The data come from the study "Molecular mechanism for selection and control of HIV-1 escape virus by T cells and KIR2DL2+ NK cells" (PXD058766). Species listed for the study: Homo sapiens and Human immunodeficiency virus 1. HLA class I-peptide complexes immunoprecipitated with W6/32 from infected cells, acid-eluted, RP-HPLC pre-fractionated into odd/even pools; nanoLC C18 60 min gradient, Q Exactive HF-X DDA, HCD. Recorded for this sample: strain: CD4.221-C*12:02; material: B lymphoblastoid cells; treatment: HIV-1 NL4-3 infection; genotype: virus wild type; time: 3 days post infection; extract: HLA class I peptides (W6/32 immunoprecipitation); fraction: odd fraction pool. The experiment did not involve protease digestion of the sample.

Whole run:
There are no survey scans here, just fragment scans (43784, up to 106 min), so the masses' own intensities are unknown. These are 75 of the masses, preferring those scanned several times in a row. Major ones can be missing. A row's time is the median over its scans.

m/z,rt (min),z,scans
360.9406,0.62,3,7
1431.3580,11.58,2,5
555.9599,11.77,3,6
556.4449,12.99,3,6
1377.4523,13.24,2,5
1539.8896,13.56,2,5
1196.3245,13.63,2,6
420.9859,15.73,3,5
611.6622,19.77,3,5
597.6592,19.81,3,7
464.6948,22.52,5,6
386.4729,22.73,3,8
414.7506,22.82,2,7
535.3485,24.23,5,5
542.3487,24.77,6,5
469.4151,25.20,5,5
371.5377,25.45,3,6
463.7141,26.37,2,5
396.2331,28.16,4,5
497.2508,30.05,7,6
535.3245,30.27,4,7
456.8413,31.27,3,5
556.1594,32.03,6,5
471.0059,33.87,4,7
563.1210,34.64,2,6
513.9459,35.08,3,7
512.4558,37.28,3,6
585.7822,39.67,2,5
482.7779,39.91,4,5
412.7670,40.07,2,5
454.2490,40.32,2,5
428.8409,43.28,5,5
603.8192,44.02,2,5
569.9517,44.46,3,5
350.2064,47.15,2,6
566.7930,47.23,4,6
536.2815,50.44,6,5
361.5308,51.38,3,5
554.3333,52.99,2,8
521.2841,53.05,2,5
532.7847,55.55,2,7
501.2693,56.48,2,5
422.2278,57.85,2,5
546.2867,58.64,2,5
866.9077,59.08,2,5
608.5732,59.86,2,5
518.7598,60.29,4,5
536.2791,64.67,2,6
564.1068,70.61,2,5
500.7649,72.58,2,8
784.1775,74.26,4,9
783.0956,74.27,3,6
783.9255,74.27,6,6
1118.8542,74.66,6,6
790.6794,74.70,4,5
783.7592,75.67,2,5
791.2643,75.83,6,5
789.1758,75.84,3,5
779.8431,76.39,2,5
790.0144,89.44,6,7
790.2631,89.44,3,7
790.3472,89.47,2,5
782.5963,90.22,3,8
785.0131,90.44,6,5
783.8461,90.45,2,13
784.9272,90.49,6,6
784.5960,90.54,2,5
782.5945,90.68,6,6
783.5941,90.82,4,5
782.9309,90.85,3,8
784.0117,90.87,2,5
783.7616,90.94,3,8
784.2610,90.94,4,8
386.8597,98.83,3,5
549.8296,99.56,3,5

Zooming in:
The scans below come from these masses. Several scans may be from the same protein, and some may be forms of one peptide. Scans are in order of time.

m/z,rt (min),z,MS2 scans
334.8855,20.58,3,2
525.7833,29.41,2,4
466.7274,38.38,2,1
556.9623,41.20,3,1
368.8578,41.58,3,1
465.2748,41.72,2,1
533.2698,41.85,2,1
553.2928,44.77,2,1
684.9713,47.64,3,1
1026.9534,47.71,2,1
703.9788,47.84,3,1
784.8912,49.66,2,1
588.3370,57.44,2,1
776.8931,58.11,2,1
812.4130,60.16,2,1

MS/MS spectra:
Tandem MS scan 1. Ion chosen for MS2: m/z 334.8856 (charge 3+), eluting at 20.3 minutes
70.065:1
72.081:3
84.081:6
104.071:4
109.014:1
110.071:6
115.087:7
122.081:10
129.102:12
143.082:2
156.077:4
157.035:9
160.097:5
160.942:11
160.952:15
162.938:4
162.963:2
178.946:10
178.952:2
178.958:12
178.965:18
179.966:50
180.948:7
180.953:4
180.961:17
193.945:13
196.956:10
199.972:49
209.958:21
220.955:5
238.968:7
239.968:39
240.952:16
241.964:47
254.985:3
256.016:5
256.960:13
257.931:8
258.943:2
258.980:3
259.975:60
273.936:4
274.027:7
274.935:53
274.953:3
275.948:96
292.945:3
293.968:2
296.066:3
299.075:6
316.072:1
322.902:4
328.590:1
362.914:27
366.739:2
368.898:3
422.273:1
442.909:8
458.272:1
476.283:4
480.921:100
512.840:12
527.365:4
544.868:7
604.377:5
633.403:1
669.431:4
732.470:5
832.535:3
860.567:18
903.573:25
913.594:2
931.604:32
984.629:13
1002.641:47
Sequence: AAKKKTRTV
Probability correct: 90%
Peak annotations: y4 476.283, y5 604.377, y6 732.470, y6^2+ 366.739, y7 860.567, y8 931.604, b2 143.082, b5 527.365, y4-H2O 458.272, y7-NH3^2+ 422.273, y8-H2O 913.594, a2 115.087, prec 1002.641, imm(V) 72.081, imm(K-NH3) 84.081

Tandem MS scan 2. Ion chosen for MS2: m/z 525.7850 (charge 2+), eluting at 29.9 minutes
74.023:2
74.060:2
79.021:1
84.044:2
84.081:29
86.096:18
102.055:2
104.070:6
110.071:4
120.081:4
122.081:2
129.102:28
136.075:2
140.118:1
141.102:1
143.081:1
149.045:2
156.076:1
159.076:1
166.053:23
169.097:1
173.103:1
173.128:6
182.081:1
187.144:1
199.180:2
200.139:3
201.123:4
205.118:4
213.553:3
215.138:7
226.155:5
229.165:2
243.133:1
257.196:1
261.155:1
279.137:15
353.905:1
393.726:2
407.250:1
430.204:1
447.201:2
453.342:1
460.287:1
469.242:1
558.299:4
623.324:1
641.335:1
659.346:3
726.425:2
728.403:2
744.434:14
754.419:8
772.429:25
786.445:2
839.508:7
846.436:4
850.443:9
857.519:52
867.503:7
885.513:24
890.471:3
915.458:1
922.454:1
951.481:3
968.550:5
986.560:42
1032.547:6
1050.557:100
Sequence: ASRDKTIIM[Oxidation]
Probability correct: 95%
Peak annotations: y1 166.053, y2 279.137, b2 159.076, b4 430.204, b5 558.299, b6 659.346, b7 772.429, b8 885.513, y1-CH4SO 102.055, y2-CH4SO 215.138, b6-H2O 641.335, b7-H2O 754.419, b8-H2O 867.503, a7 744.434, a8 857.519, prec 1050.557, imm(T) 74.060, imm(K-NH3) 84.081, imm(L/I) 86.096

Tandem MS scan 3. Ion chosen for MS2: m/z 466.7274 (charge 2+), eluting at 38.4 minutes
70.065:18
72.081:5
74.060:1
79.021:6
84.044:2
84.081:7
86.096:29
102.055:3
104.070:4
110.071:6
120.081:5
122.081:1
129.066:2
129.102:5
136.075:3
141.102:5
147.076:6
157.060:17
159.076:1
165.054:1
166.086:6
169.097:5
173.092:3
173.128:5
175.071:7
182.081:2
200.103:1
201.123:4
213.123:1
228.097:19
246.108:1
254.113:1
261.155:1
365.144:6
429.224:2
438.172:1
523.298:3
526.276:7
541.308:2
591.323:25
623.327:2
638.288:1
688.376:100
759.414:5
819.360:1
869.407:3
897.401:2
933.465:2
Sequence: LSNEGHIY
Probability correct: 60%
Peak annotations: y1 182.081, y7 819.360, b2 201.123, b6 638.288, a2 173.128, imm(E-H2O) 84.044, imm(L/I) 86.096, imm(E) 102.055, imm(H) 110.071, imm(Y) 136.075

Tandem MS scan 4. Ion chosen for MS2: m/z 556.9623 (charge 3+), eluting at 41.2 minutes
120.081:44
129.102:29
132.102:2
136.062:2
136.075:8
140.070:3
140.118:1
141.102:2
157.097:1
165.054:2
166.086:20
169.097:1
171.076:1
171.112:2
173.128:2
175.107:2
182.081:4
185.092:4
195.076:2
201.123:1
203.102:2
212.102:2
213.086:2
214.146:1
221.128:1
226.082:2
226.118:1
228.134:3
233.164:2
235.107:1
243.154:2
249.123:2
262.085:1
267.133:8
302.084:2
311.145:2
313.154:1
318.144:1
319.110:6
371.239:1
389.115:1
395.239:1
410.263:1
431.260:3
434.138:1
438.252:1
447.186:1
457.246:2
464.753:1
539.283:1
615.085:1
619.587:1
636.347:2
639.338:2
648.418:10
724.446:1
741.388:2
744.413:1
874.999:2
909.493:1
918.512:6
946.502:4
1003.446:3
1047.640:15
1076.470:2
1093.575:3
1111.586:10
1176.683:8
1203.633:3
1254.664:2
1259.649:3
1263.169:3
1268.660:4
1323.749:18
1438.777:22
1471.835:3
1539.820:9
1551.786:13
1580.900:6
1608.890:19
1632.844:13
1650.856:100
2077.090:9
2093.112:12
Sequence: ETDFEKRDFRKVV
Probability correct: 99%
Peak annotations: y3^2+ 173.128, y5 648.418, y8 1047.640, y9 1176.683, y10 1323.749, y11 1438.777, y12 1539.820, b12 1551.786, b2-H2O 213.086, b8-H2O 1003.446, a2 203.102, imm(F) 120.081

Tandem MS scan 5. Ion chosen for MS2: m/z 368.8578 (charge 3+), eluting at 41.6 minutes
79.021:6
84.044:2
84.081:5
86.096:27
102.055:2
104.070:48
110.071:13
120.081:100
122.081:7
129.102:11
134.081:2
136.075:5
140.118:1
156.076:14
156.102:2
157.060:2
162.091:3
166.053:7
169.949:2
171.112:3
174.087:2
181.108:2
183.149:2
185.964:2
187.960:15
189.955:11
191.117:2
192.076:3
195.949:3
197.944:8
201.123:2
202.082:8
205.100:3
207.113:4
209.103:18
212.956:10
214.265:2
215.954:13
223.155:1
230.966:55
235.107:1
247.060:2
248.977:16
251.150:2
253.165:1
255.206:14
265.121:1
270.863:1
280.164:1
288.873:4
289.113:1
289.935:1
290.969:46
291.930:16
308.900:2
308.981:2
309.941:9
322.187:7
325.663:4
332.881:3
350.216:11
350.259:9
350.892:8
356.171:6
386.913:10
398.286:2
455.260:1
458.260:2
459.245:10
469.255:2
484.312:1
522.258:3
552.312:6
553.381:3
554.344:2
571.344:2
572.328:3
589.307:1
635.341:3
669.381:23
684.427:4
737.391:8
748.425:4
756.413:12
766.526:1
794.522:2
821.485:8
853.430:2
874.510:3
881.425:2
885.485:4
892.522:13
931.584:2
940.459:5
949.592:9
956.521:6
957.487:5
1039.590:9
Sequence: FSNSPLHRF
Probability correct: 99%
Peak annotations: y2 322.187, y3 459.245, y4 572.328, y5 669.381, y6 756.413, y8 957.487, b2 235.107, y7-NH3 853.430, y8-NH3 940.459, a2 207.113, internal SNS 289.113, imm(L/I) 86.096, imm(H) 110.071, imm(F) 120.081

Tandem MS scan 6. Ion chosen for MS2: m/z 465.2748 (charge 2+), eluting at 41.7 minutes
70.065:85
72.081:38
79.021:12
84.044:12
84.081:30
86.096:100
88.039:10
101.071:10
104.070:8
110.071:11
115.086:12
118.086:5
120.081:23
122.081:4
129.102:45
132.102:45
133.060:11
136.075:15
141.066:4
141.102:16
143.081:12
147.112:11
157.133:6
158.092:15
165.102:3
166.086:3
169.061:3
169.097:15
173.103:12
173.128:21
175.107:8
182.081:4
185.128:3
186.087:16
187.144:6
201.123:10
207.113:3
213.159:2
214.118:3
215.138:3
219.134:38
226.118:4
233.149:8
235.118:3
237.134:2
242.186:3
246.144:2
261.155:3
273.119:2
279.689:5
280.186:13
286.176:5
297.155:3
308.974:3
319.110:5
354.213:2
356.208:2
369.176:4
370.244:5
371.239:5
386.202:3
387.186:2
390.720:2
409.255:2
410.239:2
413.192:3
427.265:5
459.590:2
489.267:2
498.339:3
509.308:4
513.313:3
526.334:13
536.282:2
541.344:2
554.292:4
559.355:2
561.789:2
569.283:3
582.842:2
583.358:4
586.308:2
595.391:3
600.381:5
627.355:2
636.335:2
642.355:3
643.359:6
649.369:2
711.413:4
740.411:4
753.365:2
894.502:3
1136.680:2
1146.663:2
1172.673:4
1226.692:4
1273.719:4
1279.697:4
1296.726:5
Sequence: NAKLVGQSI
Probability correct: 98%
Peak annotations: y1 132.102, y2 219.134, b2 186.087, b4 427.265, b5 526.334, b6 583.358, b7 711.413, b7^2+ 356.208, y2-H2O 201.123, y4-H2O 386.202, y4-NH3 387.186, b2-NH3 169.061, b3-NH3 297.155, b4-H2O 409.255, b4-NH3 410.239, b5-NH3 509.308, b8-H2O^2+ 390.720, a2 158.092, a5 498.339, internal GQS 273.119, imm(V) 72.081, imm(Q-NH3) 84.044, imm(K-NH3) 84.081, imm(L/I) 86.096, imm(Q) 101.071

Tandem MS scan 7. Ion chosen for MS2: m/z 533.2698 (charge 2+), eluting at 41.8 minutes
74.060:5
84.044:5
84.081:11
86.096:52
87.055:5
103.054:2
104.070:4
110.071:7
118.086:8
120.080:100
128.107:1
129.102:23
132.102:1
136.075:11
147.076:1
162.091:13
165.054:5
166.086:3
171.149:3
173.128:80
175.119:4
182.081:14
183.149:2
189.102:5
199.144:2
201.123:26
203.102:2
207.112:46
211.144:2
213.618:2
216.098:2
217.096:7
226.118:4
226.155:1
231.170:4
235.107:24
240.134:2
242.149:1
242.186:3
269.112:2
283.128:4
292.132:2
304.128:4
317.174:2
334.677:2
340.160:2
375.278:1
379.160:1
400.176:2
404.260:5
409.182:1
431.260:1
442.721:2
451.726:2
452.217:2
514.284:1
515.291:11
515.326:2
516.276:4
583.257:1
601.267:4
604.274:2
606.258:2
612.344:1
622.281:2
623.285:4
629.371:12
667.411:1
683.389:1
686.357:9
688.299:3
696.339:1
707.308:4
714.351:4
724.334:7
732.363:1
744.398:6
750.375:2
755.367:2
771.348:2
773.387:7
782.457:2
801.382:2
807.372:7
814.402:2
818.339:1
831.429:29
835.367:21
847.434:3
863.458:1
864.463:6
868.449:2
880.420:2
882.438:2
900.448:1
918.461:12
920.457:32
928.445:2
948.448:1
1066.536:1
Sequence: FSSDNRQIV
Probability correct: 99%
Peak annotations: y1 118.086, y2 231.170, y4 515.326, y5 629.371, y6 744.398, y7 831.429, y8 918.461, b2 235.107, b6 707.308, b7 835.367, b8 948.448, y5-NH3 612.344, y7-NH3 814.402, y8-H2O 900.448, b2-H2O 217.096, b3-H2O 304.128, b7-NH3 818.339, b7-H2O^2+ 409.182, a2 207.112, a7 807.372, a8 920.457, internal QI 242.149, imm(Q-NH3) 84.044, imm(L/I) 86.096, imm(N) 87.055, imm(F) 120.080
Probably mixed in: SIIKPQNTY, 2+, precursor 532.29. Ions: y1 182.081, b2 201.123, y2 283.128, y5 622.281, b6 667.411, y6 750.375, y7 863.458

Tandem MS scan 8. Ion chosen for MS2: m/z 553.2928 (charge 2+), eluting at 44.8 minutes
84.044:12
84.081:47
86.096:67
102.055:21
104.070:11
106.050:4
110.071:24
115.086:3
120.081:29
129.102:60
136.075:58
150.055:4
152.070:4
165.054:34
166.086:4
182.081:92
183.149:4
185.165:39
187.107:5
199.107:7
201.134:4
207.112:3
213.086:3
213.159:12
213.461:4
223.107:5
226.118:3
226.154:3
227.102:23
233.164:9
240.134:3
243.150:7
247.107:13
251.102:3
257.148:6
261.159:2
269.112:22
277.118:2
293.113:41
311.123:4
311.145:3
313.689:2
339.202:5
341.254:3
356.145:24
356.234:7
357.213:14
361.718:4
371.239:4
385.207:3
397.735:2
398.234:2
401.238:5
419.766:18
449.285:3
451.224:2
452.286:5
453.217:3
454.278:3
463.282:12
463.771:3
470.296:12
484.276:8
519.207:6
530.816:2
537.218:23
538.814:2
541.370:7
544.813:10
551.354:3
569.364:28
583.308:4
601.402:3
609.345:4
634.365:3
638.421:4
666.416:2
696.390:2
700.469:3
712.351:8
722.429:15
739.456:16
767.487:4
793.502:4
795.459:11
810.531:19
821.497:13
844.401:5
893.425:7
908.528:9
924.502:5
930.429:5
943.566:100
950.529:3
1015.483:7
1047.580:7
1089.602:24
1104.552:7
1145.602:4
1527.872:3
Sequence: LVKEVPEEY
Probability correct: 99%
Peak annotations: y1 182.081, y2 311.123, y4 537.218, y7 893.425, b2 213.159, b3 341.254, b4 470.296, b5 569.364, b6 666.416, b7 795.459, b7^2+ 398.234, b8 924.502, y2-H2O 293.113, y4-H2O 519.207, b4-H2O 452.286, b5-H2O 551.354, a2 185.165, a5 541.370, a6 638.421, internal VKE-H2O 339.202, internal PEE 356.145, internal VKE 357.213, imm(E-H2O) 84.044, imm(K-NH3) 84.081, imm(L/I) 86.096, imm(E) 102.055, imm(Y) 136.075

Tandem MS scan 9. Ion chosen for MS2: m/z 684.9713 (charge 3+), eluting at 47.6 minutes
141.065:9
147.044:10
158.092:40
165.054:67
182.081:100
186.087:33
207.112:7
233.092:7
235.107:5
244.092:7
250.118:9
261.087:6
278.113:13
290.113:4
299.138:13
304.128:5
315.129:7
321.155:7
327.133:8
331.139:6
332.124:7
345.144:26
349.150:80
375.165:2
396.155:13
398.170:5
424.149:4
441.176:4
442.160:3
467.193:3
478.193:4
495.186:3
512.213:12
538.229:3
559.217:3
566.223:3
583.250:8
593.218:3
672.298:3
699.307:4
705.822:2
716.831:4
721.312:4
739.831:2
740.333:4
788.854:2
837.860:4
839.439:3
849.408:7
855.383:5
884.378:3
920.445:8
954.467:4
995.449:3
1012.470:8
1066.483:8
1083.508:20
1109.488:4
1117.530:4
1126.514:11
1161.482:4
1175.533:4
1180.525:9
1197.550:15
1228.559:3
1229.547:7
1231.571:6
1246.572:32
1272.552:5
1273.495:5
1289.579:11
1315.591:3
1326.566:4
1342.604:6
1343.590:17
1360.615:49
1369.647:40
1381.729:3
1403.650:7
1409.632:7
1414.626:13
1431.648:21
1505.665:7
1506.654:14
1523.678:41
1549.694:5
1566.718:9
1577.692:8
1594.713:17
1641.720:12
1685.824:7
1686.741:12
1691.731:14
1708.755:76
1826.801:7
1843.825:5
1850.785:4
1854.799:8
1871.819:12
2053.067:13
Sequence: NAYYAKKDYNEAYNYY
Probability correct: 99%
Peak annotations: y1 182.081, y2 345.144, b2 186.087, b3 349.150, b4 512.213, b5 583.250, b7 839.439, b8 954.467, b9 1117.530, b10 1231.571, b11 1360.615, b12 1431.648, b13 1594.713, b14 1708.755, b15 1871.819, y2-H2O 327.133, y3-H2O 441.176, y3-NH3 442.160, y12-H2O 1523.678, y13-H2O 1686.741, y14-NH3 1850.785, b3-H2O 331.139, b3-NH3 332.124, b4-NH3 495.186, b5-NH3 566.223, b11-H2O 1342.604, b11-NH3 1343.590, b11-NH3^2+ 672.298, b12-NH3 1414.626, b13-NH3 1577.692, b13-H2O^2+ 788.854, b14-NH3 1691.731, b15-NH3 1854.799, a2 158.092, a3 321.155, a12 1403.650, a13 1566.718, a15 1843.825, internal AY-CO 207.112, internal AY 235.107, internal NE 244.092, internal YN-CO 250.118, internal YN 278.113, internal NEA 315.129, internal AYY 398.170, internal YNEA 478.193

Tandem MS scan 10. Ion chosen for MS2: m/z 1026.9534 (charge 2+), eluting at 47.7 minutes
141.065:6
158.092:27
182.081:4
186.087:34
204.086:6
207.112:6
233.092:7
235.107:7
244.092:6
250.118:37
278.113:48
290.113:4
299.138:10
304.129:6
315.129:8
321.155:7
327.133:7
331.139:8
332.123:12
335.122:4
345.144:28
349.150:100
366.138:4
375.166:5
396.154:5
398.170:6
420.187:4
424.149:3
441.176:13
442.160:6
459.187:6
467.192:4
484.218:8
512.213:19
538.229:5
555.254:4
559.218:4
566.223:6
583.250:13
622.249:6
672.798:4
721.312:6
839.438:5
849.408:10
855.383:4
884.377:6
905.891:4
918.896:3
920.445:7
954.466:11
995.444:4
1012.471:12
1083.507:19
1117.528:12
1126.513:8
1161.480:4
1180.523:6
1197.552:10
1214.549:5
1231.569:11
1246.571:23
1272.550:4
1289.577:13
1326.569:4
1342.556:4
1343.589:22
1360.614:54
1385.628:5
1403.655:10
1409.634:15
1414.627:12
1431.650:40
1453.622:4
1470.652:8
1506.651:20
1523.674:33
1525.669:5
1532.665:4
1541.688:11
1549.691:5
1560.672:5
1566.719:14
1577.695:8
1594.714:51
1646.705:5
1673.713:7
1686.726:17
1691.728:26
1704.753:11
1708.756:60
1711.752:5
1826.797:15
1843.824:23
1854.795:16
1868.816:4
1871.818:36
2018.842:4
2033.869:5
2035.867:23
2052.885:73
The same neutral mass as scan 9, in a different charge state and at about the same time. The peaks in common include that scan's b10, b11, b12, b13, b14, b15, y1 and y2.
Sequence: NAYYAKKDYNEAYNYY
Probability correct: 99%
Peak annotations: y1 182.081, y2 345.144, y3 459.187, y4 622.249, y10 1342.556, y11 1470.652, y12 1541.688, y13 1704.753, b2 186.087, b3 349.150, b4 512.213, b5 583.250, b7 839.438, b8 954.466, b9 1117.528, b10 1231.569, b11 1360.614, b12 1431.650, b13 1594.714, b14 1708.756, b15 1871.818, y2-H2O 327.133, y3-H2O 441.176, y3-NH3 442.160, y11-NH3 1453.622, y12-H2O 1523.674, y13-H2O 1686.726, b3-H2O 331.139, b3-NH3 332.123, b5-NH3 566.223, b10-NH3 1214.549, b11-NH3 1343.589, b12-NH3 1414.627, b13-NH3 1577.695, b14-NH3 1691.728, b15-NH3 1854.795, a2 158.092, a3 321.155, a4 484.218, a5 555.254, a12 1403.655, a13 1566.719, a15 1843.824, prec 2052.885, internal AY-CO 207.112, internal AY 235.107, internal NE 244.092, internal YN-CO 250.118, internal YN 278.113, internal NEA 315.129, internal AYY 398.170

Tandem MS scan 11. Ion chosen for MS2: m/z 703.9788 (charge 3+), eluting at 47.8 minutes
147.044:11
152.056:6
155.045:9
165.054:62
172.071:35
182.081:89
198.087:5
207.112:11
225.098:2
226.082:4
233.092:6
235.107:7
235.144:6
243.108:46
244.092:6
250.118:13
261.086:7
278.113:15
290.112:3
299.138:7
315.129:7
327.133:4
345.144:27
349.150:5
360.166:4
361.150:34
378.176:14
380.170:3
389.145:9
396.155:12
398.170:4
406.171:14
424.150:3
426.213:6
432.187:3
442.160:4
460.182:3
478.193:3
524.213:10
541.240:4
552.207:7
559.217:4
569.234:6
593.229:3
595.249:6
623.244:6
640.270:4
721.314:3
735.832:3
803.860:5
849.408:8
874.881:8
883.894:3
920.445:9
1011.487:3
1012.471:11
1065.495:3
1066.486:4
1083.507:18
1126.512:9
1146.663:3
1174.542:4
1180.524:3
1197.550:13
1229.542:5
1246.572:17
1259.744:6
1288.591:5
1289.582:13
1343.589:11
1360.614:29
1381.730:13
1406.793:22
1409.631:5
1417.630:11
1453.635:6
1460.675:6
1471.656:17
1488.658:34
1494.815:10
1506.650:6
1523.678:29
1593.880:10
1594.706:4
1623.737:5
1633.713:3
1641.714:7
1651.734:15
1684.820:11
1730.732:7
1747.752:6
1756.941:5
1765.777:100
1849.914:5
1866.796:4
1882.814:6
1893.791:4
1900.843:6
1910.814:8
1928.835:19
Relative to scan 10, this peptide measures about 57.02 Da heavier. Shared peaks include that scan's y1 and y2. Shifted by that mass: that scan's b2 to 243.108 (b3 here), b3 to 406.171 (b4 here), b4 to 569.234 (b5 here), b5 to 640.270 (b6 here), b8 to 1011.487 (b9 here).
Sequence: GNAYYAKKDYNEAYNYY
Probability correct: 99%
Peak annotations: y1 182.081, y2 345.144, y11^2+ 735.832, b2 172.071, b3 243.108, b4 406.171, b5 569.234, b6 640.270, b9 1011.487, b10 1174.542, b11 1288.591, b12 1417.630, b13 1488.658, b14 1651.734, b15 1765.777, b16 1928.835, y2-H2O 327.133, y3-NH3 442.160, y11-NH3 1453.635, y12-H2O 1523.678, b2-NH3 155.045, b3-H2O 225.098, b3-NH3 226.082, b4-NH3 389.145, b5-NH3 552.207, b6-NH3 623.244, b13-NH3 1471.656, b14-H2O 1633.713, b15-H2O 1747.752, b15-NH3^2+ 874.881, b16-H2O 1910.814, a4 378.176, a5 541.240, a13 1460.675, a14 1623.737, a16 1900.843, internal AY-CO 207.112, internal AY 235.107, internal NE 244.092, internal YN-CO 250.118, internal YN 278.113, internal NEA 315.129, internal NAY 349.150, internal AYY 398.170, internal YNEA 478.193

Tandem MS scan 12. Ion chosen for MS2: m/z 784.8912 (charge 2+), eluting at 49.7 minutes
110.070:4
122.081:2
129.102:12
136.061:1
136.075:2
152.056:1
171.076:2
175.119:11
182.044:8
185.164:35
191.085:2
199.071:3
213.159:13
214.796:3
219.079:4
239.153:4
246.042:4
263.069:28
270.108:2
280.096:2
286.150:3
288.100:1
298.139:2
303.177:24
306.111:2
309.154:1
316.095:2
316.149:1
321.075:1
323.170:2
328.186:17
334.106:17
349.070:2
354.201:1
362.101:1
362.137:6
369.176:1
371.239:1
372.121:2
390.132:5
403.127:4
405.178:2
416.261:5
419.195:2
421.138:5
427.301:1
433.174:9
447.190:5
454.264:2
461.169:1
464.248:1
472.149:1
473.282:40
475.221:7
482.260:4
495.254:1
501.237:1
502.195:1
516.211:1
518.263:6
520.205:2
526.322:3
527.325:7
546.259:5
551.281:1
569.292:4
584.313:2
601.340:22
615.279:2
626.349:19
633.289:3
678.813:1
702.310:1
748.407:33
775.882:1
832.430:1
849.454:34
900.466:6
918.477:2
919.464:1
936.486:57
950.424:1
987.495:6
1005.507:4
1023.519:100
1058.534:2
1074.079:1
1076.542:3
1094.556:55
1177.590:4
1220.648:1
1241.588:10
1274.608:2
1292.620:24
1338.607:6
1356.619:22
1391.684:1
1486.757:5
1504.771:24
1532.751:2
Sequence: IVDM[Oxidation]ASSTFQGIQR
Probability correct: 99%
Peak annotations: y1 175.119, y2 303.177, y3 416.261, y4 473.282, y5 601.340, y6 748.407, y7 849.454, y8 936.486, y9 1023.519, y10 1094.556, y11 1241.588, y12 1356.619, y12^2+ 678.813, b2 213.159, b3 328.186, b4 475.221, b5 546.259, b6 633.289, y2-NH3 286.150, y5-NH3 584.313, y7-NH3 832.430, y8-H2O 918.477, y8-NH3 919.464, y9-H2O 1005.507, y10-H2O 1076.542, y11-CH4SO 1177.590, y12-CH4SO 1292.620, y12-H2O 1338.607, y13-CH4SO 1391.684, b5-CH4SO 482.260, b6-CH4SO 569.292, b6-H2O 615.279, b7-H2O 702.310, b9-H2O 950.424, a2 185.164, a5 518.263, prec-H2O^2+ 775.882, internal M[Oxidation]A-CO 191.085, internal M[Oxidation]A 219.079, internal DM[Oxidation] 263.069, internal M[Oxidation]AS-H2O 288.100, internal M[Oxidation]AS 306.111, internal DM[Oxidation]A 334.106, internal VDM[Oxidation] 362.137, internal DM[Oxidation]AS 421.138, internal VDM[Oxidation]A 433.174

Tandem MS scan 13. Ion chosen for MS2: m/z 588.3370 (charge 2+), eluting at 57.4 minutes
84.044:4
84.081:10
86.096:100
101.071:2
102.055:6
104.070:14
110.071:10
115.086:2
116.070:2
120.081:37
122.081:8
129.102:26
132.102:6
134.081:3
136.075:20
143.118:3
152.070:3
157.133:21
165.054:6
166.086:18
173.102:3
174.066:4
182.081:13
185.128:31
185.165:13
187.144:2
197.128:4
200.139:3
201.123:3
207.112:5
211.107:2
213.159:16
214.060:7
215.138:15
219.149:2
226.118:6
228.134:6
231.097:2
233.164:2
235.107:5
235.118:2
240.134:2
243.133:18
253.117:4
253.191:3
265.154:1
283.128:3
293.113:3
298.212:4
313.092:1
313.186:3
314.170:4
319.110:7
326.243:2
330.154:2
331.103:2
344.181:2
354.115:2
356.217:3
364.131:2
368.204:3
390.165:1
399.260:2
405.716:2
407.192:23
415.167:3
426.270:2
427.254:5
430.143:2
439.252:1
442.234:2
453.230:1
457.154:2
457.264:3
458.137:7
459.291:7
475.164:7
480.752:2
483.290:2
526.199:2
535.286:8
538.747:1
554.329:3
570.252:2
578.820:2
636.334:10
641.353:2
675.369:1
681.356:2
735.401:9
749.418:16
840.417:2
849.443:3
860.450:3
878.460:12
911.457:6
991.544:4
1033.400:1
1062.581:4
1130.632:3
Sequence: IAIELTKPQY
Probability correct: 99%
Peak annotations: y1 182.081, y3 407.192, y4 535.286, y5 636.334, y6 749.418, y7 878.460, y8 991.544, y9 1062.581, b2 185.128, b3 298.212, b4 427.254, y2-NH3 293.113, y3-NH3 390.165, y7-H2O 860.450, a2 157.133, a4 399.260, internal LT-CO 187.144, internal LT-H2O 197.128, internal LT 215.138, internal PQ 226.118, internal IE 243.133, internal AIE 314.170, internal ELT 344.181, internal IEL 356.217, internal IELT 457.264, imm(E-H2O) 84.044, imm(K-NH3) 84.081, imm(L/I) 86.096, imm(Q) 101.071, imm(E) 102.055, imm(Y) 136.075

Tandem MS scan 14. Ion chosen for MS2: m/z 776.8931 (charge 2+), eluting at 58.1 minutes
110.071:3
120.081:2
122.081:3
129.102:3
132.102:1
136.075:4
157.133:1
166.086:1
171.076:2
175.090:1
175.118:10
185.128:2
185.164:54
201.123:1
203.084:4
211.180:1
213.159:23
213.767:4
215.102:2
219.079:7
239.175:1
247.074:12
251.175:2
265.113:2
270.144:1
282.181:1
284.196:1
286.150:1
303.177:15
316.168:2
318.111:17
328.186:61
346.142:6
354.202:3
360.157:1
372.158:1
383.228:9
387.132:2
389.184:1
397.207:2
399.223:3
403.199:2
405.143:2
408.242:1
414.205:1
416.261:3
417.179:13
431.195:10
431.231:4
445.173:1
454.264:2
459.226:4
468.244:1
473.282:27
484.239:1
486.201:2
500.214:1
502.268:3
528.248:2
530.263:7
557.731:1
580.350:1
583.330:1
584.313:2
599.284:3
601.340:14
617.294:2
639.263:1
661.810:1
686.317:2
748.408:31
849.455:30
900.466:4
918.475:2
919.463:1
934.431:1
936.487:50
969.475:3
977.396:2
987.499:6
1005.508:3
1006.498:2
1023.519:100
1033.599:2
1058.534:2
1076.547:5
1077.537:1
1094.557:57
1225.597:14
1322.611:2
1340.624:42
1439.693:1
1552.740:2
Against scan 12, this peptide measures about 16.00 Da lighter. Shared peaks include that scan's y3, y4, y5, y6, y7, y8, y9 and y10. Shifted by that mass: that scan's b4 to 459.226, b5 to 530.263, b6 to 617.294, y11 to 1225.597, y12 to 1340.624.
Sequence: IVDMASSTFQGIQR
Probability correct: 99%
Peak annotations: y1 175.118, y2 303.177, y3 416.261, y4 473.282, y5 601.340, y6 748.408, y7 849.455, y8 936.487, y9 1023.519, y10 1094.557, y11 1225.597, y12 1340.624, y13 1439.693, b2 213.159, b3 328.186, b4 459.226, b5 530.263, b6 617.294, y2-NH3 286.150, y5-NH3 584.313, y8-H2O 918.475, y8-NH3 919.463, y9-H2O 1005.508, y9-NH3 1006.498, y10-H2O 1076.547, y10-NH3 1077.537, y12-H2O 1322.611, y12-H2O^2+ 661.810, b6-H2O 599.284, b7-H2O 686.317, b9-H2O 934.431, a2 185.164, a4 431.231, a5 502.268, internal MA-CO 175.090, internal MA 203.084, internal VD 215.102, internal DM-CO 219.079, internal DM 247.074, internal DMA 318.111, internal VDM 346.142, internal DMAS 405.143, internal VDMA 417.179, imm(F) 120.081

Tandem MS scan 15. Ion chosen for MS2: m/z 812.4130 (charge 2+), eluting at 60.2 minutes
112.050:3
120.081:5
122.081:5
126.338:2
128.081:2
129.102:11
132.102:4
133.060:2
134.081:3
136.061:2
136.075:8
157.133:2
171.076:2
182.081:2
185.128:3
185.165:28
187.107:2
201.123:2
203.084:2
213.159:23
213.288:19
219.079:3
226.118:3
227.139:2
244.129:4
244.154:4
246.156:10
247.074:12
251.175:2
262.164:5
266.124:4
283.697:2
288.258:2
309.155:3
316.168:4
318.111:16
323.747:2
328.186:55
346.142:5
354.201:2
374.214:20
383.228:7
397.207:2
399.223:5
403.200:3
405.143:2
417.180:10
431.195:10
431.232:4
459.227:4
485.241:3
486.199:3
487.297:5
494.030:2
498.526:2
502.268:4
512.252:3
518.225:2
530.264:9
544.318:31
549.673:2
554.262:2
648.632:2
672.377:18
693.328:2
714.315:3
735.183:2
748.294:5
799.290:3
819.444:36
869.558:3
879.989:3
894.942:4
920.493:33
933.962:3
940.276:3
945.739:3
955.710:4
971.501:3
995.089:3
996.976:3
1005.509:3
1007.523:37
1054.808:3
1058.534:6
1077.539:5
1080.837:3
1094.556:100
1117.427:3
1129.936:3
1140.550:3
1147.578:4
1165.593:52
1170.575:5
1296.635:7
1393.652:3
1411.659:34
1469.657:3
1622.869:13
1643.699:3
Compared with scan 14, this peptide measures about 71.04 Da heavier. The peaks in common include scan 14's b2, b3, b4 and b5. Shifted by that mass: scan 14's y1 to 246.156 (y2 here), y2 to 374.214 (y3 here), y3 to 487.297 (y4 here), y4 to 544.318 (y5 here), y5 to 672.377 (y6 here).
Sequence: IVDMASSTFQGIQRA
Probability correct: 99%
Peak annotations: y2 246.156, y3 374.214, y4 487.297, y5 544.318, y6 672.377, y7 819.444, y8 920.493, y9 1007.523, y10 1094.556, y11 1165.593, y12 1296.635, y13 1411.659, b2 213.159, b3 328.186, b4 459.227, b5 530.264, y10-NH3 1077.539, y11-H2O 1147.578, y13-H2O 1393.652, b5-H2O 512.252, a2 185.165, a4 431.232, a5 502.268, internal MA 203.084, internal DM-CO 219.079, internal DM 247.074, internal DMA 318.111, internal VDM 346.142, internal DMAS 405.143, internal VDMA 417.180, imm(F) 120.081

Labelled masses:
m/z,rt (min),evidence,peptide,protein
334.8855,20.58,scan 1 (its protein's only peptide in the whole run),AAKKKTRTV,HMX2 (rests on one peptide)
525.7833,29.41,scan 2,ASRDKTIIM[Oxidation],RACK1
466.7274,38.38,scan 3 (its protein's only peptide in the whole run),LSNEGHIY (uncertain),"RPA2, if the peptide is right (rests on one peptide)"
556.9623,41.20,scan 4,ETDFEKRDFRKVV,DNAJC7
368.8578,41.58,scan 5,FSNSPLHRF,PTBP3
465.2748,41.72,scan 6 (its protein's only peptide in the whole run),NAKLVGQSI,COPA (rests on one peptide)
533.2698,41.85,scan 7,FSSDNRQIV,RACK1
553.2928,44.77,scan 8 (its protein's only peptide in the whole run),LVKEVPEEY,GRK6 (rests on one peptide)
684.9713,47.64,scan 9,NAYYAKKDYNEAYNYY,DNAJC7
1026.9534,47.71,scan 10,NAYYAKKDYNEAYNYY,DNAJC7
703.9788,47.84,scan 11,GNAYYAKKDYNEAYNYY,DNAJC7
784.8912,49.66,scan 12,IVDM[Oxidation]ASSTFQGIQR,VPS13C
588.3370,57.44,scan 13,IAIELTKPQY,VPS13C
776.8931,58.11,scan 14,IVDMASSTFQGIQR,VPS13C
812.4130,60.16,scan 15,IVDMASSTFQGIQRA,VPS13C

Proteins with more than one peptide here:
- Scans 2 and 7: 2 peptides of Small ribosomal subunit protein RACK1 (RACK1, P63244). These scans cover residues 34-42 and 113-121 of its 317 residues.
- Scans 4, 9, 10 and 11: 3 peptides of DnaJ homolog subfamily C member 7 (DNAJC7, Q99615). These scans cover residues 35-51 and 150-162 of its 494 residues.
- Scans 12, 13, 14 and 15: 3 peptides of Intermembrane lipid transfer protein VPS13C (VPS13C, Q709C8). These scans cover residues 329-338 and 3570-3584 of its 3753 residues.